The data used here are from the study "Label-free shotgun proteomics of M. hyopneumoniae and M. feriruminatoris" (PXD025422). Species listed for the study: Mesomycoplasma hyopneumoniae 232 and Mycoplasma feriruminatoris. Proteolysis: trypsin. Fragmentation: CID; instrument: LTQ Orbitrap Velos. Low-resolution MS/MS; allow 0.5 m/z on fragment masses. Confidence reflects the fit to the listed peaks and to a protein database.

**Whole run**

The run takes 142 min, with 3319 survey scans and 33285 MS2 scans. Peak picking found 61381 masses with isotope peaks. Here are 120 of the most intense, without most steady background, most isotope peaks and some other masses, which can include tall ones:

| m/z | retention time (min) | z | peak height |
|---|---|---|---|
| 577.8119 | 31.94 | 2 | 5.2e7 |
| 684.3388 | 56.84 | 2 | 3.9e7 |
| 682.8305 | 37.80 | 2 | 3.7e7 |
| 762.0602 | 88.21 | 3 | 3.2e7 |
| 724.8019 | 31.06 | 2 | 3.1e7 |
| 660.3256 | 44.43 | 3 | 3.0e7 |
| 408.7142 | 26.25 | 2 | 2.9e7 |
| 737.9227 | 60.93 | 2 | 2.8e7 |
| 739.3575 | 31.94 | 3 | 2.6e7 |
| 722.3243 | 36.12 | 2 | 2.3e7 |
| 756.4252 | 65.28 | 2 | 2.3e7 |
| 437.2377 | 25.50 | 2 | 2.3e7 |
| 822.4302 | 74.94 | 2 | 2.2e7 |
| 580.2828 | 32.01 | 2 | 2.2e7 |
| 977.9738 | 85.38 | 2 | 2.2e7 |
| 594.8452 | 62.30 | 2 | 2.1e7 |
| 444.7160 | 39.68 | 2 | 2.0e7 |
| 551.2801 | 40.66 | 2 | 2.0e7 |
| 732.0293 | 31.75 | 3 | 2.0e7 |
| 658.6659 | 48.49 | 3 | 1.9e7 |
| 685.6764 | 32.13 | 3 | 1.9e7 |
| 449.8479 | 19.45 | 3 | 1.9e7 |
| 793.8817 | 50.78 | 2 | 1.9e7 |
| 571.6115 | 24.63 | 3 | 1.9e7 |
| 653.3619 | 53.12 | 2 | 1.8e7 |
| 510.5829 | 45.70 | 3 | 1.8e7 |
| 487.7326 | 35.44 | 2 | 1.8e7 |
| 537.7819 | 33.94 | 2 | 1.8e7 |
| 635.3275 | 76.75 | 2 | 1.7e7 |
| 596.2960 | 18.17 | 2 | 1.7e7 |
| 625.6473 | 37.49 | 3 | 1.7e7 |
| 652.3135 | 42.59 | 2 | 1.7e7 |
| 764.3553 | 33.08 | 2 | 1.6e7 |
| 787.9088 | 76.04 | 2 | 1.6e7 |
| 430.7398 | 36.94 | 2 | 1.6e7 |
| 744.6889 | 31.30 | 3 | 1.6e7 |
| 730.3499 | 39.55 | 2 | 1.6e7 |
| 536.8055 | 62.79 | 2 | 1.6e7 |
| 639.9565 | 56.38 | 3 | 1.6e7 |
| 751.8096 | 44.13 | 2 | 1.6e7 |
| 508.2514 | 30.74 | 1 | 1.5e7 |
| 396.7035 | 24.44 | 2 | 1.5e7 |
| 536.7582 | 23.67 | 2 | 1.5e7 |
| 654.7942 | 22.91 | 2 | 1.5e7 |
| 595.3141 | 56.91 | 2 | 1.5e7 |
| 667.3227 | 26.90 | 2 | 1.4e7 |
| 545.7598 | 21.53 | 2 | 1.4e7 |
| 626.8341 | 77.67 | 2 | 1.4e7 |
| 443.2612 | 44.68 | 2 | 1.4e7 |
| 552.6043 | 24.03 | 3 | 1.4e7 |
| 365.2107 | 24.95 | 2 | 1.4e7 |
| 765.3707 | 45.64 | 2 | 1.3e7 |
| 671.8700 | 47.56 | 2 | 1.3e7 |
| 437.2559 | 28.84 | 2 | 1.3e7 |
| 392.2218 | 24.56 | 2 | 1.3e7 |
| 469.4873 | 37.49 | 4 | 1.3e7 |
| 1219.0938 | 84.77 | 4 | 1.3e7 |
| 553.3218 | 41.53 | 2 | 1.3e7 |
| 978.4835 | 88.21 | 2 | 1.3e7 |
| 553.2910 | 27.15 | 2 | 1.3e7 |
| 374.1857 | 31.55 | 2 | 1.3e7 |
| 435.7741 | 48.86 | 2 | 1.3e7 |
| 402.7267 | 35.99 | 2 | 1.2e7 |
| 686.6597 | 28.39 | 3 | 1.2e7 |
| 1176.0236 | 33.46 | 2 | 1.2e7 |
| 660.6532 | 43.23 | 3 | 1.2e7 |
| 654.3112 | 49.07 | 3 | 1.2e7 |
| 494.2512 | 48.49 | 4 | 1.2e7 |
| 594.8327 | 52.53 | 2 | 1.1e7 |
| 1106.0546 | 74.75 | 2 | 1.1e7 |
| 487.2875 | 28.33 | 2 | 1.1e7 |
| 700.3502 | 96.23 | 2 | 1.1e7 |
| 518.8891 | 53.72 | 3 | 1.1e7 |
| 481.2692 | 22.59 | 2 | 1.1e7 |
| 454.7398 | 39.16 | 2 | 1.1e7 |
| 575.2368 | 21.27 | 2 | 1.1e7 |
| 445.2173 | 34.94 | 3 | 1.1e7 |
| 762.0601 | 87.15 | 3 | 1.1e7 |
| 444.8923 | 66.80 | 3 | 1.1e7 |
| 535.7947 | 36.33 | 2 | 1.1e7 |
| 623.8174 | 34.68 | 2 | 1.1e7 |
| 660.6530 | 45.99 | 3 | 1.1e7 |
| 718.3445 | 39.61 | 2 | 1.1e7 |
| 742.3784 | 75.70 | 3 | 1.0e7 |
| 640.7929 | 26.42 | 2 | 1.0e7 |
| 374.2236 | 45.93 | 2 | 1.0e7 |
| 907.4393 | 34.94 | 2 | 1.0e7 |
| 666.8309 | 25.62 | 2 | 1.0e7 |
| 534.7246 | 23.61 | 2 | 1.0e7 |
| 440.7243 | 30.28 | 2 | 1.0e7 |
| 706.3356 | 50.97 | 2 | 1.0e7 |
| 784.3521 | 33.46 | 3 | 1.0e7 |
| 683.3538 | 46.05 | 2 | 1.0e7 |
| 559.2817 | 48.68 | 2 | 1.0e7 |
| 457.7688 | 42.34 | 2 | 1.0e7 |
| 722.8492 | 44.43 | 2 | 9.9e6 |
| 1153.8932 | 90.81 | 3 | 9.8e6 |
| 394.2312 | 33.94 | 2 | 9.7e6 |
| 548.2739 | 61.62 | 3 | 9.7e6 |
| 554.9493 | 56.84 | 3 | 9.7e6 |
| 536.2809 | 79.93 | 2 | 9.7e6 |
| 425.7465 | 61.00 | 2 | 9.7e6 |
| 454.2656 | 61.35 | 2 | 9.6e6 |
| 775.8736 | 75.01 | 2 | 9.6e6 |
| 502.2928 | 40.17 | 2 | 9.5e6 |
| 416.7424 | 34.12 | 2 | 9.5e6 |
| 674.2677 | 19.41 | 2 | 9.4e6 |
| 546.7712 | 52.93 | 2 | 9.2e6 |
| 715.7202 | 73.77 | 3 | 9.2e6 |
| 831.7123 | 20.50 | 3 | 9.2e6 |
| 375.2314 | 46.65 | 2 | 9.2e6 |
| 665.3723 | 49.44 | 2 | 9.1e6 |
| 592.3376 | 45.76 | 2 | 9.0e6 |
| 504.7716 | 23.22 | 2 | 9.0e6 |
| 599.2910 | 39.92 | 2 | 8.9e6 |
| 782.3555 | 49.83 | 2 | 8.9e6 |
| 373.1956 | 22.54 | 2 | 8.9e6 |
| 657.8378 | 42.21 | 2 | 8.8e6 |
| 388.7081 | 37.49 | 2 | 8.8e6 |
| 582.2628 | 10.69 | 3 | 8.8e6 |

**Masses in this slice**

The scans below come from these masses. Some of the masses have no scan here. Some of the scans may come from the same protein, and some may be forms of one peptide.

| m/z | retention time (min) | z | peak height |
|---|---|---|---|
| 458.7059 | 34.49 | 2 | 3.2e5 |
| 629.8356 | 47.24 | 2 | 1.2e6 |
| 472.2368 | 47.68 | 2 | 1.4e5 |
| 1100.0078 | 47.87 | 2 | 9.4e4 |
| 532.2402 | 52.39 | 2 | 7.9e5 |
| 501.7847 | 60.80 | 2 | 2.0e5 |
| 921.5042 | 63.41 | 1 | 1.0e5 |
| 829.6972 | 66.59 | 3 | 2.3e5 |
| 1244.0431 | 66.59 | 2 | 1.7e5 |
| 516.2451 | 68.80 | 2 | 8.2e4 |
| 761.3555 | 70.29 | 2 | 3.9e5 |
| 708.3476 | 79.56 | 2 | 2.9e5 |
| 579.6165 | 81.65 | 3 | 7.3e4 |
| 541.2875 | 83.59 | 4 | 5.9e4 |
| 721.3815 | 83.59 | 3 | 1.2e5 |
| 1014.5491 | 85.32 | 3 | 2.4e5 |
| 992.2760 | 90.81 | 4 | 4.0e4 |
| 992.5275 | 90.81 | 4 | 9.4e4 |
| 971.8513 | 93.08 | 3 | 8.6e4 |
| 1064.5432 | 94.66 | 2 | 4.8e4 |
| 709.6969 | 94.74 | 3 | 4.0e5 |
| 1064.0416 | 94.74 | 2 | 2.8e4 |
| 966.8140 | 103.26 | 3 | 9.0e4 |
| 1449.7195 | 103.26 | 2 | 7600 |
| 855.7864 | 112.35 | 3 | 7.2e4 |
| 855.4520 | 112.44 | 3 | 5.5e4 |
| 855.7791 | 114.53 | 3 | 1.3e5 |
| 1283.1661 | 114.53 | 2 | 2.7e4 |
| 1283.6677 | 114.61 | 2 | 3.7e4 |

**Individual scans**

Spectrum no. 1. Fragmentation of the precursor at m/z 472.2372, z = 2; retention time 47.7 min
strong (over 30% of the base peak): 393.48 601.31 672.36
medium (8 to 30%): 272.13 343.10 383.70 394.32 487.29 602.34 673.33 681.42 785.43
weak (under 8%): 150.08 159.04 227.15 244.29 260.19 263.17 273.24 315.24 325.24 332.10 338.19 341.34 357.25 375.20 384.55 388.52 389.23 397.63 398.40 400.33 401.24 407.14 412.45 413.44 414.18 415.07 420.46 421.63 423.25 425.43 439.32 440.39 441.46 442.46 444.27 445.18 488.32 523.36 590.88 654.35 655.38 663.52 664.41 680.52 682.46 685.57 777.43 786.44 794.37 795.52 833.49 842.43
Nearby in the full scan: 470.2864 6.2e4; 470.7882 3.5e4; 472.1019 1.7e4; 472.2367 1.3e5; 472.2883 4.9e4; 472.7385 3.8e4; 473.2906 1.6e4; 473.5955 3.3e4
Matched peaks: [(672.36, "y(6)"), (601.31, "y(5)"), (393.48, "y(7)²⁺"), (673.33, "y(6)+i"), (272.13, "b(3)"), (785.43, "y(7)"), (681.42, "b(7)"), (487.29, "y(4)"), (343.10, "b(4)"), (602.34, "y(5)+i"), (794.37, "b(8)"), (786.44, "y(7)+i"), (400.33, "y(3)"), (842.43, "y(8)"), (439.32, "b(5)-H2O"), (263.17, "y(2)"), (654.35, "y(6)-H2O"), (159.04, "b(2)"), (682.46, "b(7)+i"), (315.24, "a(4)"), (488.32, "y(4)+i"), (777.43, "b(8)-NH3"), (325.24, "b(4)-H2O"), (150.08, "y(1)"), (795.52, "b(8)+i")]
Peptide call: TGIANSHLM
How sure: 95%
Other candidates: -
Protein: Ribonucleoside-diphosphate reductase (nrdE, Q601P3, Mesomycoplasma hyopneumoniae)

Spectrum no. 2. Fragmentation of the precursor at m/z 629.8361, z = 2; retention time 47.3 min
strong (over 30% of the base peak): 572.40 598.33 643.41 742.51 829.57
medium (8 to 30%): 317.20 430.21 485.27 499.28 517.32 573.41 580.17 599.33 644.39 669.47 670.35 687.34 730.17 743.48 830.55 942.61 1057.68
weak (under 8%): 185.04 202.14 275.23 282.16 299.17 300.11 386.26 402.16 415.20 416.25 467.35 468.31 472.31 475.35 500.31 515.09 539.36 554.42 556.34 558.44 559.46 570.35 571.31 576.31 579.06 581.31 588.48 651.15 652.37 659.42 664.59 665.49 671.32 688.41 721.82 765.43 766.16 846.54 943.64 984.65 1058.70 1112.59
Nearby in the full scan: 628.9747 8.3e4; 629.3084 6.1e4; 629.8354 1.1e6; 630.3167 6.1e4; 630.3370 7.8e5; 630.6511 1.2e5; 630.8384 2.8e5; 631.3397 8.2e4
Matched peaks: [(572.40, "y(5)"), (643.41, "y(6)"), (829.57, "y(8)"), (742.51, "y(7)"), (598.33, "b(6)-H2O"), (830.55, "y(8)+i"), (644.39, "y(6)+i"), (573.41, "y(5)+i"), (687.34, "b(7)"), (670.35, "b(7)-NH3"), (317.20, "b(3)"), (430.21, "b(4)"), (942.61, "y(9)"), (517.32, "b(5)"), (1057.68, "y(10)"), (743.48, "y(7)+i"), (669.47, "b(7)-H2O"), (499.28, "b(5)-H2O"), (202.14, "b(2)"), (943.64, "y(9)+i"), (1112.59, "b(11)"), (554.42, "y(5)-H2O"), (1058.70, "y(10)+i"), (402.16, "a(4)"), (984.65, "b(10)"), (299.17, "b(3)-H2O"), (275.23, "y(2)"), (475.35, "y(4)"), (688.41, "b(7)+i"), (671.32, "b(7)-NH3+i"), (659.42, "a(7)"), (185.04, "b(2)-NH3")]
Peptide call: NSDLSVAPSIQK
How sure: 99%
Other candidates: -
Protein: Ribonucleoside-diphosphate reductase (nrdE, Q601P3, Mesomycoplasma hyopneumoniae)

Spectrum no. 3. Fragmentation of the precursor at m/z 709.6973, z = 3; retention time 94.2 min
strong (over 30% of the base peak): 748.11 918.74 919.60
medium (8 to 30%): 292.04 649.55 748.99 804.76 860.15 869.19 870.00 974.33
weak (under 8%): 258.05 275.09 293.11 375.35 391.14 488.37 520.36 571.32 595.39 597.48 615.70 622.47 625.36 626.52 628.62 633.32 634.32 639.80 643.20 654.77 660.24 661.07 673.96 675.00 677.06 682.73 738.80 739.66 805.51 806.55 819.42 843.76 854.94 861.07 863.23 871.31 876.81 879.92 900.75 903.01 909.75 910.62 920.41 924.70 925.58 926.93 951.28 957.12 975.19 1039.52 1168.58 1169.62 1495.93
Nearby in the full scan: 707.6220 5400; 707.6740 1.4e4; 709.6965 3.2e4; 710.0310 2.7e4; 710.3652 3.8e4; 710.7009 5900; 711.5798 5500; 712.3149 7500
Matched peaks: [(918.74, "y(15)²⁺"), (748.11, "y(12)²⁺"), (869.19, "y(14)²⁺"), (804.76, "y(13)²⁺"), (860.15, "y(14)-H2O²⁺"), (292.04, "b(2)"), (974.33, "y(16)-NH3²⁺"), (738.80, "y(12)-H2O²⁺"), (625.36, "y(5)"), (391.14, "b(3)"), (275.09, "b(2)-NH3"), (1168.58, "y(9)"), (1169.62, "y(9)+i"), (626.52, "y(5)+i")]
Peptide call: YQVEIPTQEDWIHLVEK
How sure: 99%
Other candidates: -
Protein: Ribonucleoside-diphosphate reductase (nrdE, Q601P3, Mesomycoplasma hyopneumoniae)

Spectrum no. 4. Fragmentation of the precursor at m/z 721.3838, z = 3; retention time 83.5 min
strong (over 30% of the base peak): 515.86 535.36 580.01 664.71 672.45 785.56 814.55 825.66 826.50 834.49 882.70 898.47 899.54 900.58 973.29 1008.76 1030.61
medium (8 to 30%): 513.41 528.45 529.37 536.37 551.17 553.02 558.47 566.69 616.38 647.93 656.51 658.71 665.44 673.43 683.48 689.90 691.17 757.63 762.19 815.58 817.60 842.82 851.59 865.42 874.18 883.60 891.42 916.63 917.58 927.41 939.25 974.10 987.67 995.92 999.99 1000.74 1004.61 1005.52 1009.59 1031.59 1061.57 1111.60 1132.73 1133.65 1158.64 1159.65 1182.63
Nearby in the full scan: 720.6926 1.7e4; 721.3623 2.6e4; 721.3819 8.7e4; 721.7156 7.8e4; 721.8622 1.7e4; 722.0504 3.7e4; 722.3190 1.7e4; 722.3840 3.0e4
Matched peaks: [(672.45, "y(6)"), (535.36, "y(5)"), (1008.76, "b(20)²⁺"), (899.54, "y(8)"), (882.70, "y(17)²⁺"), (664.71, "y(19)³⁺ or y(13)²⁺"), (825.66, "y(16)²⁺"), (834.49, "b(8)"), (973.29, "b(19)²⁺"), (580.01, "y(11)²⁺"), (785.56, "y(7)"), (1030.61, "y(9)"), (900.58, "y(8)+i"), (814.55, "b(16)²⁺"), (515.86, "y(9)²⁺"), (673.43, "y(6)+i"), (1004.61, "b(10)"), (916.63, "b(18)²⁺"), (1158.64, "y(11)"), (939.25, "y(18)²⁺"), (1159.65, "y(11)+i"), (1132.73, "b(12)"), (891.42, "b(9)"), (1005.52, "b(10)+i"), (1031.59, "y(9)+i"), (536.37, "y(5)+i"), (1061.57, "b(11)")]
Peptide call: GNNLNHAIGLGAMNLHGFLAK
How sure: 99%
Other candidates: -
Protein: Ribonucleoside-diphosphate reductase (nrdE, Q601P3, Mesomycoplasma hyopneumoniae)

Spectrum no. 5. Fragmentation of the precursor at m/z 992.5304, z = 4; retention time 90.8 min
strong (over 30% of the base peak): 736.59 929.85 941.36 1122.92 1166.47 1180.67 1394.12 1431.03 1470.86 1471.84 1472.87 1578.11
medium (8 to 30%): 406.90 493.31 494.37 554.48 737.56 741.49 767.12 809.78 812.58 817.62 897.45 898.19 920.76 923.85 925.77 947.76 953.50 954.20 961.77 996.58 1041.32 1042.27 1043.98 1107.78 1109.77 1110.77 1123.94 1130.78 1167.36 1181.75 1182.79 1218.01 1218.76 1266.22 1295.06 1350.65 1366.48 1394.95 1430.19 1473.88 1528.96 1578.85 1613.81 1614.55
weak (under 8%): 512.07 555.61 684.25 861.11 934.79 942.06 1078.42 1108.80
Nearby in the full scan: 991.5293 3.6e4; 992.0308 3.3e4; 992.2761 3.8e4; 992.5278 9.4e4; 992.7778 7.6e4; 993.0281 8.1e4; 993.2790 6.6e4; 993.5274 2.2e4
Matched peaks: [(929.85, "y(26)³⁺"), (1394.12, "y(26)²⁺"), (1166.47, "y(21)²⁺"), (1180.67, "b(12)"), (941.36, "y(17)²⁺"), (1578.11, "b(31)²⁺"), (1122.92, "y(20)²⁺"), (1109.77, "b(11)"), (953.50, "y(27)³⁺"), (767.12, "y(14)²⁺"), (554.48, "y(10)²⁺"), (817.62, "y(15)²⁺"), (1107.78, "y(10)"), (406.90, "y(7)²⁺"), (1218.01, "b(24)²⁺"), (1181.75, "b(12)+i"), (1041.32, "y(19)²⁺"), (812.58, "y(7)"), (1110.77, "b(11)+i"), (1366.48, "b(27)²⁺"), (1043.98, "b(21)²⁺"), (1430.19, "b(28)²⁺"), (1218.76, "y(11)-NH3"), (741.49, "y(6)"), (1613.81, "b(32)²⁺"), (996.58, "b(10)"), (1295.06, "y(24)²⁺"), (1266.22, "b(25)²⁺ or y(23)²⁺"), (1108.80, "y(10)+i"), (934.79, "b(19)-H2O²⁺")]
Peptide call: TGIANSHLMAIAPTGSISYLSSC(+57.02)TPSLQPVVAPVEIRK at M+1
How sure: 85%
Other candidates: -
Protein: Ribonucleoside-diphosphate reductase (nrdE, Q601P3, Mesomycoplasma hyopneumoniae)

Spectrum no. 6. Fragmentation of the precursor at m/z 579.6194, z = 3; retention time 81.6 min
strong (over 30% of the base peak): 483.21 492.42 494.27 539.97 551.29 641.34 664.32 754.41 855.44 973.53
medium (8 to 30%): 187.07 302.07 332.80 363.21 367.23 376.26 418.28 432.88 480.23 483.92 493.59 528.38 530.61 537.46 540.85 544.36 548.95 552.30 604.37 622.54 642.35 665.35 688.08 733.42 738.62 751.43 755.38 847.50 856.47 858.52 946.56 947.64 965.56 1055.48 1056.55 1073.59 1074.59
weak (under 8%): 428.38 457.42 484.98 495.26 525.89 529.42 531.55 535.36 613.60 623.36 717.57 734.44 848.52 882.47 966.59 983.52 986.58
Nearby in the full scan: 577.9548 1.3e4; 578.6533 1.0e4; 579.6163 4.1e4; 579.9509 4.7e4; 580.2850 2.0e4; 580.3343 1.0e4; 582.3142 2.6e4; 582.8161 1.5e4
Matched peaks: [(641.34, "y(5)"), (539.97, "b(10)-H2O²⁺"), (551.29, "b(5)"), (664.32, "b(6)"), (492.42, "b(9)²⁺"), (483.21, "b(9)-H2O²⁺"), (754.41, "y(6)"), (494.27, "y(4)"), (855.44, "y(7)"), (642.35, "y(5)+i"), (528.38, "y(9)-H2O²⁺"), (1055.48, "y(9)-H2O"), (733.42, "b(7)-H2O"), (622.54, "b(11)²⁺"), (537.46, "y(9)²⁺"), (755.38, "y(6)+i"), (688.08, "b(12)²⁺"), (363.21, "y(3)"), (376.26, "b(7)²⁺"), (367.23, "b(7)-H2O²⁺"), (738.62, "b(13)²⁺"), (432.88, "b(8)-H2O²⁺"), (1073.59, "y(9)"), (751.43, "b(7)"), (548.95, "b(10)²⁺"), (552.30, "b(5)+i"), (856.47, "y(7)+i"), (665.35, "b(6)+i"), (332.80, "b(6)²⁺"), (480.23, "b(4)"), (1056.55, "y(9)-H2O+i"), (1074.59, "y(9)+i"), (986.58, "y(8)"), (882.47, "b(8)"), (428.38, "y(7)²⁺"), (734.44, "b(7)-H2O+i"), (983.52, "b(9)"), (495.26, "y(4)+i")]
Peptide call: HVDQAISMTLFMTDK
How sure: 99%
Other candidates: -
Protein: Ribonucleoside-diphosphate reductase (nrdE, Q601P3, Mesomycoplasma hyopneumoniae)

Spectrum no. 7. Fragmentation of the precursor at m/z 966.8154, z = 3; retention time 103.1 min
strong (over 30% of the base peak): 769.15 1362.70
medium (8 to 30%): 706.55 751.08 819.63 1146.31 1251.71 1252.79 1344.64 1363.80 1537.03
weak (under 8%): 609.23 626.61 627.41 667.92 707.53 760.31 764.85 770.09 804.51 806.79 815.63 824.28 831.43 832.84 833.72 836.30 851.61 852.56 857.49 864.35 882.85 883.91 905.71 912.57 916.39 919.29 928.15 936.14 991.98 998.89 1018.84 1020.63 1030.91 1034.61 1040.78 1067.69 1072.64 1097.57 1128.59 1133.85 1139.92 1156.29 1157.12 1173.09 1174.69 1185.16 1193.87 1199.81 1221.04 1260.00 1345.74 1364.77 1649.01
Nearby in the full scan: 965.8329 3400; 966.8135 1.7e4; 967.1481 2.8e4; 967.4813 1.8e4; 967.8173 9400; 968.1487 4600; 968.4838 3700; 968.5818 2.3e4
Matched peaks: [(769.15, "y(14)²⁺"), (1362.70, "b(12)"), (1363.80, "b(12)+i"), (1251.71, "y(11)"), (706.55, "y(6)"), (1252.79, "y(11)+i"), (819.63, "y(7)"), (1537.03, "y(14)"), (1344.64, "b(12)-H2O"), (1133.85, "b(10)"), (1020.63, "b(9)"), (1067.69, "y(9)"), (804.51, "b(7)"), (707.53, "y(6)+i"), (1040.78, "b(19)²⁺")]
Peptide call: VVMSNLC(+57.02)SEITQPSTPSTFLPDLSFK
How sure: 90%
Other candidates: -
Protein: Ribonucleoside-diphosphate reductase (nrdE, Q601P3, Mesomycoplasma hyopneumoniae)

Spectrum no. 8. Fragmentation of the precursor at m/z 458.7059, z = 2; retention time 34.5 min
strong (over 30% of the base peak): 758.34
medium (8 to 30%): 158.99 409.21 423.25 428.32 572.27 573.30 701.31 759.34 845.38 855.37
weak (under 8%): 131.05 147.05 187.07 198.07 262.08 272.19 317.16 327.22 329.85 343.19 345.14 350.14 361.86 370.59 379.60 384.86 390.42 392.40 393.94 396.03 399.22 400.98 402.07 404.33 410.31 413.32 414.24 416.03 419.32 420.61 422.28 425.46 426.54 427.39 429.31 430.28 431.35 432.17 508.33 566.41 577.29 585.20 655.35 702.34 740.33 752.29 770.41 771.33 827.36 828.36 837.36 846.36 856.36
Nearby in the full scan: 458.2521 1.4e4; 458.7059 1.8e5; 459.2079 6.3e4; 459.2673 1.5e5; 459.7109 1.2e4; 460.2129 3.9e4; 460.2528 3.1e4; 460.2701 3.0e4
Matched peaks: [(758.34, "y(6)"), (572.27, "y(4)"), (759.34, "y(6)+i"), (423.25, "y(7)²⁺"), (845.38, "y(7)"), (158.99, "b(2)"), (409.21, "y(3)"), (573.30, "y(4)+i"), (701.31, "y(5)"), (846.36, "y(7)+i"), (345.14, "b(4)"), (262.08, "y(2)"), (827.36, "y(7)-H2O"), (410.31, "y(3)+i"), (770.41, "b(7)"), (655.35, "b(6)"), (508.33, "b(5)"), (317.16, "a(4)"), (702.34, "y(5)+i"), (198.07, "b(3)-H2O"), (771.33, "b(7)+i")]
Peptide call: ASGEYFDK
How sure: 99%
Other candidates: -
Protein: Ribonucleoside-diphosphate reductase (nrdE, Q601P3, Mesomycoplasma hyopneumoniae)

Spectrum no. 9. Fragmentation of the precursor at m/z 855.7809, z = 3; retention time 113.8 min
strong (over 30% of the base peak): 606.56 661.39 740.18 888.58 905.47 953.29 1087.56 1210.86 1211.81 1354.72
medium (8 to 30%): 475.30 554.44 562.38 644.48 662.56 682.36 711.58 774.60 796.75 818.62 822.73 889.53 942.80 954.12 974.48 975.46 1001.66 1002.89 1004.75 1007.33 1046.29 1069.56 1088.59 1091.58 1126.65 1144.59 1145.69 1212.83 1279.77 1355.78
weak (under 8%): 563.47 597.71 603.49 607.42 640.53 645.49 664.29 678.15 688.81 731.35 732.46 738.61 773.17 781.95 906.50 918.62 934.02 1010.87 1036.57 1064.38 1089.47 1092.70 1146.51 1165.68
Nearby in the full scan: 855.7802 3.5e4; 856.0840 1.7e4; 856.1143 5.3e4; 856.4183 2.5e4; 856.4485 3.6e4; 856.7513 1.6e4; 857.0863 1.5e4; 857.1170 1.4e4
Matched peaks: [(606.56, "y(11)²⁺"), (740.18, "y(14)²⁺"), (1211.81, "y(11)"), (953.29, "b(17)²⁺"), (1087.56, "b(9)"), (1354.72, "b(12)"), (661.39, "y(6)"), (888.58, "y(8)"), (1088.59, "b(9)+i"), (1001.66, "y(9)"), (1355.78, "b(12)+i"), (1212.83, "y(11)+i"), (1144.59, "b(10)"), (942.80, "y(17)²⁺"), (796.75, "y(15)²⁺"), (562.38, "y(5)"), (889.53, "y(8)+i"), (1046.29, "b(19)²⁺"), (1145.69, "b(10)+i"), (974.48, "b(8)"), (475.30, "y(4)"), (774.60, "y(7)"), (682.36, "b(6)"), (662.56, "y(6)+i"), (711.58, "y(13)²⁺"), (1126.65, "b(10)-H2O"), (554.44, "b(4)"), (1069.56, "b(9)-H2O"), (644.48, "y(6)-NH3"), (1064.38, "y(20)²⁺"), (664.29, "b(6)-H2O"), (563.47, "y(5)+i")]
Peptide call: FYQN(+0.98)GAYELGPIPIINIVSEAQK
How sure: 85%
Other candidates: -
Protein: Ribonucleoside-diphosphate reductase (nrdE, Q601P3, Mesomycoplasma hyopneumoniae)

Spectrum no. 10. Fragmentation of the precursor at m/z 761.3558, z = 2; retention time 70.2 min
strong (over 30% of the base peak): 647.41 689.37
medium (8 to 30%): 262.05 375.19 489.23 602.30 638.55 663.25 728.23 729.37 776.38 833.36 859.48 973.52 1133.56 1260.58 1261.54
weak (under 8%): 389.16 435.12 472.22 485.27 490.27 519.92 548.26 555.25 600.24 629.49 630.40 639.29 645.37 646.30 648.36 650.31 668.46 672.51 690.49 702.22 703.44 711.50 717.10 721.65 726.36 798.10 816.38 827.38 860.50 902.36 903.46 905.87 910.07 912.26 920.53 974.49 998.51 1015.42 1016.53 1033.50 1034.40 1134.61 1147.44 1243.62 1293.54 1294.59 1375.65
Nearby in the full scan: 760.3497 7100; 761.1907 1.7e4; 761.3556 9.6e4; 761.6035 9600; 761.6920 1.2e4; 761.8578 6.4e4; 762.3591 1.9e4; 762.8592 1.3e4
Matched peaks: [(647.41, "y(11)²⁺"), (689.37, "y(6)"), (489.23, "y(4)"), (638.55, "y(11)-H2O²⁺"), (973.52, "y(9)"), (1133.56, "y(10)"), (1260.58, "b(11)"), (859.48, "y(8)"), (776.38, "b(6)"), (602.30, "y(5)"), (262.05, "y(2)"), (833.36, "b(7)"), (1261.54, "b(11)+i"), (375.19, "y(3)"), (663.25, "b(5)"), (690.49, "y(6)+i"), (816.38, "b(7)-NH3"), (1134.61, "y(10)+i"), (974.49, "y(9)+i"), (1033.50, "b(9)"), (389.16, "b(3)"), (1147.44, "b(10)"), (1243.62, "b(11)-NH3"), (1293.54, "y(11)"), (1015.42, "b(9)-H2O"), (860.50, "y(8)+i"), (902.36, "b(8)-H2O"), (1375.65, "b(12)"), (490.27, "y(4)+i"), (1034.40, "b(9)+i"), (472.22, "y(4)-NH3"), (1294.59, "y(11)+i")]
Peptide call: DIC(+57.02)C(+57.02)NLGSLNIDK
How sure: 99%
Other candidates: -
Protein: Ribonucleoside-diphosphate reductase (nrdE, Q601P3, Mesomycoplasma hyopneumoniae)

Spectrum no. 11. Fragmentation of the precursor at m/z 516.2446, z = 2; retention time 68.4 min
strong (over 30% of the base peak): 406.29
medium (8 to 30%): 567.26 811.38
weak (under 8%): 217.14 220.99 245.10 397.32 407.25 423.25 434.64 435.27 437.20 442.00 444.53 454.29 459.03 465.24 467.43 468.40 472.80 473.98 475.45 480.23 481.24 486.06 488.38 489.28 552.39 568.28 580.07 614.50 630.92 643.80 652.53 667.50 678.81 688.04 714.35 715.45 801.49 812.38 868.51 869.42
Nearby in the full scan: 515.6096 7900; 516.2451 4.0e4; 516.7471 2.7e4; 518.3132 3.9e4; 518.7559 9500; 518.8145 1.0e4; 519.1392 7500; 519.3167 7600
Matched peaks: [(406.29, "y(7)²⁺"), (567.26, "y(5)"), (811.38, "y(7)"), (868.51, "y(8)"), (480.23, "y(4)"), (714.35, "y(6)"), (812.38, "y(7)+i"), (397.32, "y(7)-H2O²⁺"), (434.64, "y(8)²⁺"), (869.42, "y(8)+i"), (568.28, "y(5)+i"), (437.20, "a(4)"), (220.99, "b(2)"), (715.45, "y(6)+i"), (481.24, "y(4)+i")]
Peptide call: YGPFSGFEK
How sure: 99%
Other candidates: -
Protein: Ribonucleoside-diphosphate reductase (nrdE, Q601P3, Mesomycoplasma hyopneumoniae)

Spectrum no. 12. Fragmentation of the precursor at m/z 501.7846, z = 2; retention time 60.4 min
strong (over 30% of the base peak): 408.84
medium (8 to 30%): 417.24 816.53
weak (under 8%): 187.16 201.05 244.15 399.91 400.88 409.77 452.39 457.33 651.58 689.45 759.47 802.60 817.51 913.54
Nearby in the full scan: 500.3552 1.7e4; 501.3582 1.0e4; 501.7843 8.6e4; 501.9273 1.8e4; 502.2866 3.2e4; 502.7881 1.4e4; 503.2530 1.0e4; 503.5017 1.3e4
Matched peaks: [(408.84, "y(7)²⁺"), (816.53, "y(7)"), (452.39, "y(8)²⁺"), (399.91, "y(7)-H2O²⁺"), (817.51, "y(7)+i"), (187.16, "b(2)"), (759.47, "b(7)"), (244.15, "y(2)")]
Peptide call: VSPNTFLPK
How sure: 75%
Other candidates: -
Protein: Ribonucleoside-diphosphate reductase (nrdE, Q601P3, Mesomycoplasma hyopneumoniae), if the peptide is right

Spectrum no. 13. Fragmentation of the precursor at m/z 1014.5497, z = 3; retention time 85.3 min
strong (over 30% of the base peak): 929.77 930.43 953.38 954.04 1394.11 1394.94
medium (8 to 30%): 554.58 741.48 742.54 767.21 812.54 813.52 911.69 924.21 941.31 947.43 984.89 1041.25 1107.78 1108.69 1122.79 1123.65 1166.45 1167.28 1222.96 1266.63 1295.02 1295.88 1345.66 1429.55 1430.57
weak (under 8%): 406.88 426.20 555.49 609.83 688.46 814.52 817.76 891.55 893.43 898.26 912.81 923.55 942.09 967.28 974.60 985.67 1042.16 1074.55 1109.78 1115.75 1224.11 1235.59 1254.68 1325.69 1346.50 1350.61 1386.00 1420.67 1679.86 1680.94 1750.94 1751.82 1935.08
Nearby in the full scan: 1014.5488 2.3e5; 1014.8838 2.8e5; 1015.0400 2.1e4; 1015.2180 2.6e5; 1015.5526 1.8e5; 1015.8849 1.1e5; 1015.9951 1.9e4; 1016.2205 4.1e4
Matched peaks: [(929.77, "y(26)³⁺"), (953.38, "y(27)³⁺"), (1394.11, "y(26)²⁺"), (1166.45, "y(21)²⁺"), (812.54, "y(7)"), (1107.78, "y(10)"), (1429.55, "y(27)²⁺"), (1122.79, "y(20)²⁺"), (984.89, "y(18)²⁺"), (554.58, "y(10)²⁺"), (741.48, "y(6)"), (1295.02, "y(24)²⁺"), (1108.69, "y(10)+i"), (947.43, "y(27)-H2O³⁺"), (1041.25, "y(19)²⁺"), (813.52, "y(7)+i"), (941.31, "y(17)²⁺"), (742.54, "y(6)+i"), (1266.63, "y(23)²⁺"), (767.21, "y(14)²⁺"), (1345.66, "y(25)²⁺"), (911.69, "y(8)"), (1222.96, "y(22)²⁺"), (406.88, "y(7)²⁺"), (1115.75, "b(22)²⁺"), (817.76, "y(15)²⁺"), (1074.55, "b(11)"), (1935.08, "b(19)"), (1235.59, "y(11)"), (912.81, "y(8)+i"), (426.20, "a(5)")]
Peptide call: AIAPTGSISYLSSC(+57.02)TPSLQPVVAPVEIRK
How sure: 99%
Other candidates: -
Protein: Ribonucleoside-diphosphate reductase (nrdE, Q601P3, Mesomycoplasma hyopneumoniae)

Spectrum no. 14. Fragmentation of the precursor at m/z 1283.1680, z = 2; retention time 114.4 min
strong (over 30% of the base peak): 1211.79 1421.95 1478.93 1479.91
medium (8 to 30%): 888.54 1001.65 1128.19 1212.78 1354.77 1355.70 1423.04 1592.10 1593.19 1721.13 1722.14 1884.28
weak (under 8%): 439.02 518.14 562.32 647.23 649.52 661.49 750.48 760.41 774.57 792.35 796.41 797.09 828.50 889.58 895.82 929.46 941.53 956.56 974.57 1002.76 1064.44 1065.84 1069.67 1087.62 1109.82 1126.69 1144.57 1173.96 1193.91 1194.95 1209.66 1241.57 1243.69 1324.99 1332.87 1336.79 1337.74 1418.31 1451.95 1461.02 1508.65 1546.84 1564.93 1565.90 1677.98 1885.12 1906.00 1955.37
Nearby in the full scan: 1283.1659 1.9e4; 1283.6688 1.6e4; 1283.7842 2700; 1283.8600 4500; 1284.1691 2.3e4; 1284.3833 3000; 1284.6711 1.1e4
Same neutral mass as scan 9, in a different charge state. Recurring here: that scan's b(12), y(5), y(6), y(7), y(8), y(9), y(11) and y(20)²⁺.
Matched peaks: [(1211.79, "y(11)"), (1478.93, "y(14)"), (1479.91, "y(14)+i"), (1421.95, "y(13)"), (1212.78, "y(11)+i"), (1592.10, "y(15)"), (1354.77, "b(12)"), (1721.13, "y(16)"), (1423.04, "y(13)+i"), (1593.19, "y(15)+i"), (1001.65, "y(9)"), (1884.28, "y(17)"), (1128.19, "y(21)²⁺"), (1355.70, "b(12)+i"), (1722.14, "y(16)+i"), (888.54, "y(8)"), (1087.62, "b(9)"), (774.57, "y(7)"), (1885.12, "y(17)+i"), (562.32, "y(5)"), (1564.93, "b(14)"), (661.49, "y(6)"), (1064.44, "y(20)²⁺"), (1069.67, "b(9)-H2O"), (1336.79, "b(12)-H2O"), (974.57, "b(8)"), (1324.99, "y(12)"), (1144.57, "b(10)"), (1677.98, "b(15)"), (1451.95, "b(13)"), (1565.90, "b(14)+i"), (889.58, "y(8)+i"), (1546.84, "b(14)-H2O"), (828.50, "b(7)-NH3"), (956.56, "b(8)-H2O"), (1002.76, "y(9)+i"), (1241.57, "b(11)"), (1193.91, "y(11)-H2O"), (1461.02, "y(14)-H2O"), (1126.69, "b(10)-H2O")]
Peptide call: FYQN(+0.98)GAYELGPIPIINIVSEAQK
How sure: 90%
Other candidates: -
Protein: Ribonucleoside-diphosphate reductase (nrdE, Q601P3, Mesomycoplasma hyopneumoniae)

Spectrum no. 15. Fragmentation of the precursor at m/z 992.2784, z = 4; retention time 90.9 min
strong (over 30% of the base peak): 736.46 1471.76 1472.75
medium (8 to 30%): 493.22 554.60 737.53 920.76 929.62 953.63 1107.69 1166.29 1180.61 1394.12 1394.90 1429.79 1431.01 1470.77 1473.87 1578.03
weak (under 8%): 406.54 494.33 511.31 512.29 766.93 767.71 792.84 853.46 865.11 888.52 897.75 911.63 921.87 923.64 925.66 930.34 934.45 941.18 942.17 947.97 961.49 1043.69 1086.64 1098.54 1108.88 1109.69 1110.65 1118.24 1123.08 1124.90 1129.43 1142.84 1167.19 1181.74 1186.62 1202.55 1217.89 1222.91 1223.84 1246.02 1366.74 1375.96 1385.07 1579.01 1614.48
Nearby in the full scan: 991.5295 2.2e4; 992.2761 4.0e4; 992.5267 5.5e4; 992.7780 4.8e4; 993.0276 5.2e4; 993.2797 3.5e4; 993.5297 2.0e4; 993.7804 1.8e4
Against scan 13, the neutral mass is about 924.46 Da heavier. Shared peaks include scan 13's y(10)²⁺, y(14)²⁺, y(17)²⁺, y(21)²⁺, y(22)²⁺, y(26)²⁺, y(26)³⁺ and y(27)³⁺.
Matched peaks: [(1394.12, "y(26)²⁺"), (953.63, "y(27)³⁺"), (1578.03, "b(31)²⁺ or y(30)-H2O²⁺"), (929.62, "y(26)³⁺"), (1166.29, "y(21)²⁺"), (1180.61, "b(12)"), (554.60, "y(10)²⁺"), (1107.69, "y(10)"), (1181.74, "b(12)+i"), (1109.69, "b(11)"), (941.18, "y(17)²⁺"), (766.93, "y(14)²⁺"), (911.63, "y(8)"), (1222.91, "y(22)²⁺"), (1108.88, "y(10)+i"), (1043.69, "b(21)²⁺")]
Peptide call: TGIANSHLMAIAPTGSISYLSSC(+57.02)TPSLQPVVAPVEIRK
How sure: 90%
Other candidates: -
Protein: Ribonucleoside-diphosphate reductase (nrdE, Q601P3, Mesomycoplasma hyopneumoniae)

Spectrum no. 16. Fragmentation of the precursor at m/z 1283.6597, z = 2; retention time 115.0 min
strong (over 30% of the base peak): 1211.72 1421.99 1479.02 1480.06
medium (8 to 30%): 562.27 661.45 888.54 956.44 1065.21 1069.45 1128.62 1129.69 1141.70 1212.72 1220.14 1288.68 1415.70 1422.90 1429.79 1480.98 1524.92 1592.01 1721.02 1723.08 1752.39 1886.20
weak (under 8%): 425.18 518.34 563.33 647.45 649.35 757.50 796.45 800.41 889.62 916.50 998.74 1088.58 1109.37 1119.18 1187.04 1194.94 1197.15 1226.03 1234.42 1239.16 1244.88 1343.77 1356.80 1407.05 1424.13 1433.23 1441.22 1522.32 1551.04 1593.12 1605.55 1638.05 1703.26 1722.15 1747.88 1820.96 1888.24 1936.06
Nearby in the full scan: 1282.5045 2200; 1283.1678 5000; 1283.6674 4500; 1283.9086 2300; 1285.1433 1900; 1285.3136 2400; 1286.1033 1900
Compared with scan 14, this peptide measures about 0.98 Da heavier. Recurring here: scan 14's y(5), y(6), y(8), y(11), y(13), y(14), y(15) and y(16).
Matched peaks: [(1211.72, "y(11)"), (1479.02, "y(14)"), (1480.06, "y(14)+i"), (1421.99, "y(13)"), (1212.72, "y(11)+i"), (888.54, "y(8)"), (1592.01, "y(15)"), (1128.62, "y(21)²⁺ or b(10)-NH3"), (1422.90, "y(13)+i"), (661.45, "y(6)"), (1721.02, "y(16)"), (562.27, "y(5)"), (796.45, "y(15)²⁺"), (1722.15, "y(16)+i"), (889.62, "y(8)+i"), (1088.58, "b(9)"), (1593.12, "y(15)+i"), (757.50, "y(7)-NH3")]
Peptide call: FYQ(+0.98)N(+0.98)GAYELGPIPIINIVSEAQK
How sure: 85%
Other candidates: -
Protein: Ribonucleoside-diphosphate reductase (nrdE, Q601P3, Mesomycoplasma hyopneumoniae)

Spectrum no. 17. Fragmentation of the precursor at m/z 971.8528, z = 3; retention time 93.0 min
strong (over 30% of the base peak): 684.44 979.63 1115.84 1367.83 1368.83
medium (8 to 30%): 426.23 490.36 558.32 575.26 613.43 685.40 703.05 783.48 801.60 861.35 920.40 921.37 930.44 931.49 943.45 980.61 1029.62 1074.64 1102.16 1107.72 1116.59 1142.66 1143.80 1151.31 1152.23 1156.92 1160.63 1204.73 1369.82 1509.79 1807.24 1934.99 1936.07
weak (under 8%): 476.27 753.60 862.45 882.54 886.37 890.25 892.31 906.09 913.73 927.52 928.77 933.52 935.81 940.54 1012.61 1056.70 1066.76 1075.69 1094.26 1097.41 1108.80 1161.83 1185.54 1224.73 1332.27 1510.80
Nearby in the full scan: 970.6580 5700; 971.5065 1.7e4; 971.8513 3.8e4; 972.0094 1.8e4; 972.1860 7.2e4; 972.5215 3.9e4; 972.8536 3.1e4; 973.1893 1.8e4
Relative to scan 13, this peptide measures about 128.09 Da lighter. Recurring here: scan 13's b(11), b(19) and b(22)²⁺. Shifted by that mass, divided by the ion's charge: that scan's y(6) to 613.43 (y(5) here), y(7) to 684.44 (y(6) here), y(8) to 783.48 (y(7) here), y(10) to 979.63 (y(9) here), y(10)²⁺ to 490.36 (y(9)²⁺ here).
Matched peaks: [(1115.84, "b(22)²⁺"), (979.63, "y(9)"), (684.44, "y(6)"), (980.61, "y(9)+i"), (1151.31, "b(23)²⁺"), (1074.64, "b(11)"), (703.05, "y(13)²⁺"), (613.43, "y(5)"), (783.48, "y(7)"), (1107.72, "y(10)"), (920.40, "y(17)²⁺"), (1509.79, "b(15)"), (685.40, "y(6)+i"), (490.36, "y(9)²⁺"), (1934.99, "b(19)"), (1102.16, "y(20)²⁺"), (1936.07, "b(19)+i"), (943.45, "b(10)-H2O"), (426.23, "a(5)"), (753.60, "y(14)²⁺"), (1075.69, "b(11)+i"), (1056.70, "b(11)-H2O"), (1510.80, "b(15)+i"), (1108.80, "y(10)+i"), (882.54, "y(8)"), (933.52, "a(10)")]
Peptide call: AIAPTGSISYLSSC(+57.02)TPSLQPVVAPVEIR
How sure: 90%
Other candidates: -
Protein: Ribonucleoside-diphosphate reductase (nrdE, Q601P3, Mesomycoplasma hyopneumoniae)

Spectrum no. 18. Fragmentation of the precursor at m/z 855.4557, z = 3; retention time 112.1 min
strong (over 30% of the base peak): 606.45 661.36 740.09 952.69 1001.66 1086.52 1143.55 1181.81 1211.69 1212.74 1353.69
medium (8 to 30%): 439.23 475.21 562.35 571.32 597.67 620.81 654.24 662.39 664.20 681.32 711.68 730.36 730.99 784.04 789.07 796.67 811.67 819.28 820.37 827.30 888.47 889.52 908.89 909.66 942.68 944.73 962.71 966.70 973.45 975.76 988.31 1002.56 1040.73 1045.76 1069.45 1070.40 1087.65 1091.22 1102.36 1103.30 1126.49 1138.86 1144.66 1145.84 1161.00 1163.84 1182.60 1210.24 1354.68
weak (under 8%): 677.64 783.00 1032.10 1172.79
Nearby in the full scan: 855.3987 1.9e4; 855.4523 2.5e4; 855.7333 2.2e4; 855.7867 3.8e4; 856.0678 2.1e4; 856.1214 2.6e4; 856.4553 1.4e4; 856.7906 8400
Relative to scan 9, this peptide measures about 0.98 Da lighter. Recurring here: that scan's y(8), y(9), y(11), y(11)²⁺, y(13)²⁺, y(14)²⁺, y(15)²⁺ and y(17)²⁺.
Matched peaks: [(606.45, "y(11)²⁺"), (1211.69, "y(11)"), (740.09, "y(14)²⁺"), (1086.52, "b(9)"), (952.69, "b(17)²⁺"), (1353.69, "b(12)"), (661.36, "y(6)"), (1212.74, "y(11)+i"), (1143.55, "b(10)"), (1001.66, "y(9)"), (942.68, "y(17)²⁺"), (562.35, "y(5)"), (1354.68, "b(12)+i"), (796.67, "y(15)²⁺"), (888.47, "y(8)"), (711.68, "y(13)²⁺"), (1087.65, "b(9)+i"), (1045.76, "b(19)²⁺"), (681.32, "b(6)"), (973.45, "b(8)"), (1145.84, "b(21)²⁺"), (662.39, "y(6)+i"), (1144.66, "b(10)+i"), (1126.49, "b(10)-NH3"), (475.21, "y(4)"), (620.81, "b(11)²⁺"), (439.23, "b(3)"), (889.52, "y(8)+i"), (1069.45, "b(9)-NH3"), (677.64, "b(12)²⁺")]
Peptide call: FYQNGAYELGPIPIINIVSEAQK
How sure: 99%
Other candidates: -
Protein: Ribonucleoside-diphosphate reductase (nrdE, Q601P3, Mesomycoplasma hyopneumoniae)

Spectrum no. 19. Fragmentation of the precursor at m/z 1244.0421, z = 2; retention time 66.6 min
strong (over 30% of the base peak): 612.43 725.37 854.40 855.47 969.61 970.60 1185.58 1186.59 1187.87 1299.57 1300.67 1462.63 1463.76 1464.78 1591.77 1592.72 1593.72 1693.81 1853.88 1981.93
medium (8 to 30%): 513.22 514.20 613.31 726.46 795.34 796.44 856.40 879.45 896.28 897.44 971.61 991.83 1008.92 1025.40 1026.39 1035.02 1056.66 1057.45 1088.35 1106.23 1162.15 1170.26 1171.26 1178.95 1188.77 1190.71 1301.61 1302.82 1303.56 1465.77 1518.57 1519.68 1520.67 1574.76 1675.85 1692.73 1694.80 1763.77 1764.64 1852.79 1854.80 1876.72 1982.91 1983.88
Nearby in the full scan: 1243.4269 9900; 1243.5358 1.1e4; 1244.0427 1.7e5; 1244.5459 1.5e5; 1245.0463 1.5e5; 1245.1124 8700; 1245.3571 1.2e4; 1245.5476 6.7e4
Matched peaks: [(1591.77, "b(13)"), (969.61, "b(8)"), (1462.63, "b(12)"), (854.40, "b(7)"), (1185.58, "b(10)"), (1299.57, "b(11)"), (612.43, "b(5)"), (1187.87, "y(19)²⁺"), (725.37, "b(6)"), (1692.73, "b(14)"), (896.28, "y(7)"), (1056.66, "b(9)"), (513.22, "b(4)"), (726.46, "b(6)+i"), (1025.40, "y(8)"), (1518.57, "y(12)"), (795.34, "y(6)"), (1852.79, "b(15)"), (897.44, "y(7)+i")]
Peptide call: IRQDVLEDSENYETC(+57.02)QSC(+57.02)QI
How sure: 99%
Other candidates: -
Protein: Ribonucleoside-diphosphate reductase (nrdE, Q601P3, Mesomycoplasma hyopneumoniae)

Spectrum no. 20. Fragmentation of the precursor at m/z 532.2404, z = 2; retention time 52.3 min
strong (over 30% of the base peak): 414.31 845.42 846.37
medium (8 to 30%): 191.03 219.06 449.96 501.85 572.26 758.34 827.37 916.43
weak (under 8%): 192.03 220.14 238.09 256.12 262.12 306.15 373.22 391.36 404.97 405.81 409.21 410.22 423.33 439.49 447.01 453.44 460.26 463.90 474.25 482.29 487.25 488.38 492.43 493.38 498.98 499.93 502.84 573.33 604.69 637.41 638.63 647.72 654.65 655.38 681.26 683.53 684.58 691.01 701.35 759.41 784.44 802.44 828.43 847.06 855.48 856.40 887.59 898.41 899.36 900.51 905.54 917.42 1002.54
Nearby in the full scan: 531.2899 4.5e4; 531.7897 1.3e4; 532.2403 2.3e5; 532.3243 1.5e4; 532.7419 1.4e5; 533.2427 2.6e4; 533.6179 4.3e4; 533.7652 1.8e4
Relative to scan 8, this peptide measures about 147.07 Da heavier. Shared peaks include that scan's y(2), y(3), y(4), y(5), y(6), y(7) and y(7)²⁺. Shifted by that mass: scan 8's b(2) to 306.15 (b(3) here), b(7) to 917.42 (b(8) here).
Matched peaks: [(845.42, "y(7)"), (414.31, "y(7)-H2O²⁺"), (846.37, "y(7)+i"), (219.06, "b(2)"), (758.34, "y(6)"), (191.03, "a(2)"), (572.26, "y(4)"), (827.37, "y(7)-H2O"), (449.96, "y(8)-H2O²⁺"), (916.43, "y(8)"), (917.42, "b(8)"), (423.33, "y(7)²⁺"), (759.41, "y(6)+i"), (898.41, "y(8)-H2O"), (306.15, "b(3)"), (409.21, "y(3)"), (573.33, "y(4)+i"), (474.25, "b(5)-H2O"), (262.12, "y(2)"), (701.35, "y(5)"), (784.44, "b(7)-H2O"), (410.22, "y(3)+i")]
Peptide call: FASGEYFDK
How sure: 99%
Other candidates: -
Protein: Ribonucleoside-diphosphate reductase (nrdE, Q601P3, Mesomycoplasma hyopneumoniae)

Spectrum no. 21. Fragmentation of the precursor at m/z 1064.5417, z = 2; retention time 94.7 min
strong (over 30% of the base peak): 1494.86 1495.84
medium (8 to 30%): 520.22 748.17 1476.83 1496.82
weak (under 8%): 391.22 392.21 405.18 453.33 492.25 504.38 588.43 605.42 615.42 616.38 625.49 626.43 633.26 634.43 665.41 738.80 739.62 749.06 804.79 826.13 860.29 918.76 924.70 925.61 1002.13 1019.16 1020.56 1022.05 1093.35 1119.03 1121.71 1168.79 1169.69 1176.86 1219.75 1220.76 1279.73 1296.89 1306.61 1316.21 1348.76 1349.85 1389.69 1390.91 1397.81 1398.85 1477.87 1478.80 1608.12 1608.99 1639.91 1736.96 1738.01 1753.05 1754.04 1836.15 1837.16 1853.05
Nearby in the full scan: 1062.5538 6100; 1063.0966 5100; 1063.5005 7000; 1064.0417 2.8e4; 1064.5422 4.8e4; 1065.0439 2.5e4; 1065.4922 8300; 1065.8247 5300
Matched peaks: [(1494.86, "y(12)"), (1495.84, "y(12)+i"), (748.17, "y(12)²⁺"), (1476.83, "y(12)-H2O"), (520.22, "b(4)"), (804.79, "y(13)²⁺"), (1608.99, "y(13)+i"), (633.26, "b(5)"), (1608.12, "y(13)"), (924.70, "y(7)"), (918.76, "y(15)²⁺"), (605.42, "a(5)"), (625.49, "y(5)"), (1736.96, "y(14)"), (1168.79, "y(9)"), (1738.01, "y(14)+i"), (1169.69, "y(9)+i"), (1397.81, "y(11)"), (925.61, "y(7)+i"), (1279.73, "y(10)-NH3"), (391.22, "b(3)"), (1639.91, "b(13)"), (1296.89, "y(10)"), (616.38, "b(5)-NH3"), (1836.15, "y(15)"), (1398.85, "y(11)+i"), (1753.05, "b(14)"), (615.42, "b(5)-H2O"), (1754.04, "b(14)+i"), (626.43, "y(5)+i"), (1389.69, "b(11)"), (634.43, "b(5)+i")]
Peptide call: YQVEIPTQEDWIHLVEK at M+1
How sure: 99%
Other candidates: -
Protein: Ribonucleoside-diphosphate reductase (nrdE, Q601P3, Mesomycoplasma hyopneumoniae)

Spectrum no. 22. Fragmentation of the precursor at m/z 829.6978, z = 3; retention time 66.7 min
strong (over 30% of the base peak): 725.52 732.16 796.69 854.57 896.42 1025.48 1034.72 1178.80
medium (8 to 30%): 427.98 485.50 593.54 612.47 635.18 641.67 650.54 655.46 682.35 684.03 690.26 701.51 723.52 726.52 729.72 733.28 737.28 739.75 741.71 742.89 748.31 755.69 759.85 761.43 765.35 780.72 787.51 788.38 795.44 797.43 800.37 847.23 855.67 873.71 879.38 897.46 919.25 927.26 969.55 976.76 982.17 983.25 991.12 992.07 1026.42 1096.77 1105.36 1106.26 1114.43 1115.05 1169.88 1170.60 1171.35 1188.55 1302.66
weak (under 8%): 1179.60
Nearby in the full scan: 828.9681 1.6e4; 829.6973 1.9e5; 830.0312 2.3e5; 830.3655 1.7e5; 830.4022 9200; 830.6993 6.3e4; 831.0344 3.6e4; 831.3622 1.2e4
Same neutral mass as scan 19, at another charge and at about the same time. Recurring here: that scan's b(5), b(6), b(7), b(8), y(6), y(7) and y(8).
Matched peaks: [(796.69, "b(13)²⁺"), (732.16, "b(12)²⁺"), (1025.48, "y(8)"), (896.42, "y(7)"), (1178.80, "b(19)²⁺"), (725.52, "b(6)"), (854.57, "b(7)"), (1034.72, "b(17)²⁺"), (982.17, "b(16)-H2O²⁺"), (991.12, "b(16)²⁺"), (795.44, "y(6)"), (612.47, "b(5)"), (1188.55, "y(9)"), (1026.42, "y(8)+i"), (650.54, "b(11)²⁺"), (847.23, "b(14)²⁺"), (855.67, "b(7)+i"), (969.55, "b(8)"), (927.26, "b(15)²⁺"), (897.46, "y(7)+i"), (593.54, "b(10)²⁺"), (427.98, "b(7)²⁺"), (1302.66, "y(10)"), (879.38, "y(7)-NH3"), (485.50, "b(8)²⁺"), (726.52, "b(6)+i")]
Peptide call: IRQDVLEDSENYETC(+57.02)QSC(+57.02)QI
How sure: 99%
Other candidates: -
Protein: Ribonucleoside-diphosphate reductase (nrdE, Q601P3, Mesomycoplasma hyopneumoniae)

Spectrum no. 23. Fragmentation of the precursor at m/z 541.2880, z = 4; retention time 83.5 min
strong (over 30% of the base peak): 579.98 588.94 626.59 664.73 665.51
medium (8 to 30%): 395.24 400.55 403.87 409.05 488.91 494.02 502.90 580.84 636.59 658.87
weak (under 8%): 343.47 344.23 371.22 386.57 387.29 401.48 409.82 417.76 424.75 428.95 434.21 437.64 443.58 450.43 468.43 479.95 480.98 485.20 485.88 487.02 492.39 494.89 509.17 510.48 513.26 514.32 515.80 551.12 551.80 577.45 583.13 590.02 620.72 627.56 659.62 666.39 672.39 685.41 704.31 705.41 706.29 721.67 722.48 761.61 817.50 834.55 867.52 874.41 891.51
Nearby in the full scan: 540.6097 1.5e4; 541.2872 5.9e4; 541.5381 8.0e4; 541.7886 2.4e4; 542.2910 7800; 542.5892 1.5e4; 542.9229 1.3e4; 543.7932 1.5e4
Same neutral mass as scan 4, at another charge and at about the same time. The peaks in common include scan 4's b(9), y(6) and y(11)²⁺.
Matched peaks: [(664.73, "y(13)²⁺ or y(19)³⁺"), (579.98, "y(11)²⁺"), (588.94, "y(17)³⁺"), (626.59, "y(18)³⁺"), (494.02, "b(10)-H2O²⁺"), (636.59, "y(12)²⁺"), (502.90, "b(10)²⁺"), (672.39, "y(6)"), (891.51, "b(9)")]
Peptide call: GNNLNHAIGLGAMNLHGFLAK
How sure: 99%
Other candidates: -
Protein: Ribonucleoside-diphosphate reductase (nrdE, Q601P3, Mesomycoplasma hyopneumoniae)

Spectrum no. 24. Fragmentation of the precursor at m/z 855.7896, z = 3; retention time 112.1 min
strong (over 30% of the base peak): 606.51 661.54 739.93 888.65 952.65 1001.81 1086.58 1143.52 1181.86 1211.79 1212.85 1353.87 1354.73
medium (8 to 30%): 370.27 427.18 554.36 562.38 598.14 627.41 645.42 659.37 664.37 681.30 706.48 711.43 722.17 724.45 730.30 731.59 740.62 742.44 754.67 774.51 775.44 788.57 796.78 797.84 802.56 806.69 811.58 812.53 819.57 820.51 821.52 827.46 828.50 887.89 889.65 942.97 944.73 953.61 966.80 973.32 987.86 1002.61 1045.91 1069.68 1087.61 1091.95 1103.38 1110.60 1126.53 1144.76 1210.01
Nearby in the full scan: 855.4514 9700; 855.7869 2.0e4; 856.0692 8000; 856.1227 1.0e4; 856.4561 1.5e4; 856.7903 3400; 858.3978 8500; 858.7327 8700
Matched peaks: [(606.51, "y(11)²⁺"), (1211.79, "y(11)"), (1086.58, "b(9)"), (739.93, "y(14)²⁺"), (1353.87, "b(12)"), (1212.85, "y(11)+i"), (661.54, "y(6)"), (952.65, "b(17)²⁺"), (1001.81, "y(9)"), (1143.52, "b(10)"), (1354.73, "b(12)+i"), (888.65, "y(8)"), (1087.61, "b(9)+i"), (1002.61, "y(9)+i"), (796.78, "y(15)²⁺"), (562.38, "y(5)"), (711.43, "y(13)²⁺"), (827.46, "b(7)-NH3"), (681.30, "b(6)"), (942.97, "y(17)²⁺"), (889.65, "y(8)+i"), (1045.91, "b(19)²⁺"), (774.51, "y(7)"), (828.50, "b(7)-NH3+i"), (664.37, "b(6)-NH3"), (1126.53, "b(10)-NH3"), (973.32, "b(8)")]
Peptide call: FYQNGAYELGPIPIINIVSEAQK at M+1
How sure: 70%
Other candidates: FYQN(+0.98)GAYELGPIPIINIVSEAQK (20%)
Deamidation and a 13C precursor both add about 1 Da.
Protein: Ribonucleoside-diphosphate reductase (nrdE, Q601P3, Mesomycoplasma hyopneumoniae)

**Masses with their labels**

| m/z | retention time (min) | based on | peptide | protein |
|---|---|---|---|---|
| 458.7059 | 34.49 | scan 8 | ASGEYFDK | nrdE |
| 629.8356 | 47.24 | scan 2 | NSDLSVAPSIQK | nrdE |
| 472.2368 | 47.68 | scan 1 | TGIANSHLM | nrdE |
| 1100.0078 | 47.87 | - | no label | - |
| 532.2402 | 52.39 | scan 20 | FASGEYFDK | nrdE |
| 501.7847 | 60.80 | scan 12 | VSPNTFLPK (uncertain) | nrdE, if the peptide is right |
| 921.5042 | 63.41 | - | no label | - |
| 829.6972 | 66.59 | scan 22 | IRQDVLEDSENYETC(+57.02)QSC(+57.02)QI | nrdE |
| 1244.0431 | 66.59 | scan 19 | IRQDVLEDSENYETC(+57.02)QSC(+57.02)QI | nrdE |
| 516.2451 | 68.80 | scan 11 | YGPFSGFEK | nrdE |
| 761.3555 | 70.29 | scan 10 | DIC(+57.02)C(+57.02)NLGSLNIDK | nrdE |
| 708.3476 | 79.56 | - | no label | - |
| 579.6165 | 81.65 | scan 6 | HVDQAISMTLFMTDK | nrdE |
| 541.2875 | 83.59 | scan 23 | GNNLNHAIGLGAMNLHGFLAK | nrdE |
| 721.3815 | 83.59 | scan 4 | GNNLNHAIGLGAMNLHGFLAK | nrdE |
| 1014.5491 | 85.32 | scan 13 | AIAPTGSISYLSSC(+57.02)TPSLQPVVAPVEIRK | nrdE |
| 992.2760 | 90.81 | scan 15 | TGIANSHLMAIAPTGSISYLSSC(+57.02)TPSLQPVVAPVEIRK | nrdE |
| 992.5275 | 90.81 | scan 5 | TGIANSHLMAIAPTGSISYLSSC(+57.02)TPSLQPVVAPVEIRK at M+1 | nrdE |
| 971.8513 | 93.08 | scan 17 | AIAPTGSISYLSSC(+57.02)TPSLQPVVAPVEIR | nrdE |
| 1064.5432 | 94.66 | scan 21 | YQVEIPTQEDWIHLVEK at M+1 | nrdE |
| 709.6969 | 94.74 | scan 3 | YQVEIPTQEDWIHLVEK | nrdE |
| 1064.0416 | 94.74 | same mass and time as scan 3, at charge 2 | YQVEIPTQEDWIHLVEK | nrdE |
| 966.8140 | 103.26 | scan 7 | VVMSNLC(+57.02)SEITQPSTPSTFLPDLSFK | nrdE |
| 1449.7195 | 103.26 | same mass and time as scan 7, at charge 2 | VVMSNLC(+57.02)SEITQPSTPSTFLPDLSFK | nrdE |
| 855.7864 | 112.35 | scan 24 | FYQNGAYELGPIPIINIVSEAQK at M+1 (uncertain) | nrdE |
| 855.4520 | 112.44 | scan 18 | FYQNGAYELGPIPIINIVSEAQK | nrdE |
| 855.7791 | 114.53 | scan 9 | FYQN(+0.98)GAYELGPIPIINIVSEAQK | nrdE |
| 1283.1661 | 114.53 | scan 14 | FYQN(+0.98)GAYELGPIPIINIVSEAQK | nrdE |
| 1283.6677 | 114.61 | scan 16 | FYQ(+0.98)N(+0.98)GAYELGPIPIINIVSEAQK | nrdE |

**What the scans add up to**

- Scans 1, 2, 3, 4, 5, 6, 7, 8, 9, 10, 11, 13, 14, 15, 16, 17, 18, 19, 20, 21, 22, 23 and 24: 15 peptides of Ribonucleoside-diphosphate reductase (nrdE, Q601P3, Mesomycoplasma hyopneumoniae). These scans cover residues 383-408, 413-425, 450-482, 518-526, 529-537, 560-576, 580-617, 638-675 and 701-720 of its 720 residues. Scan 12 may belong here too.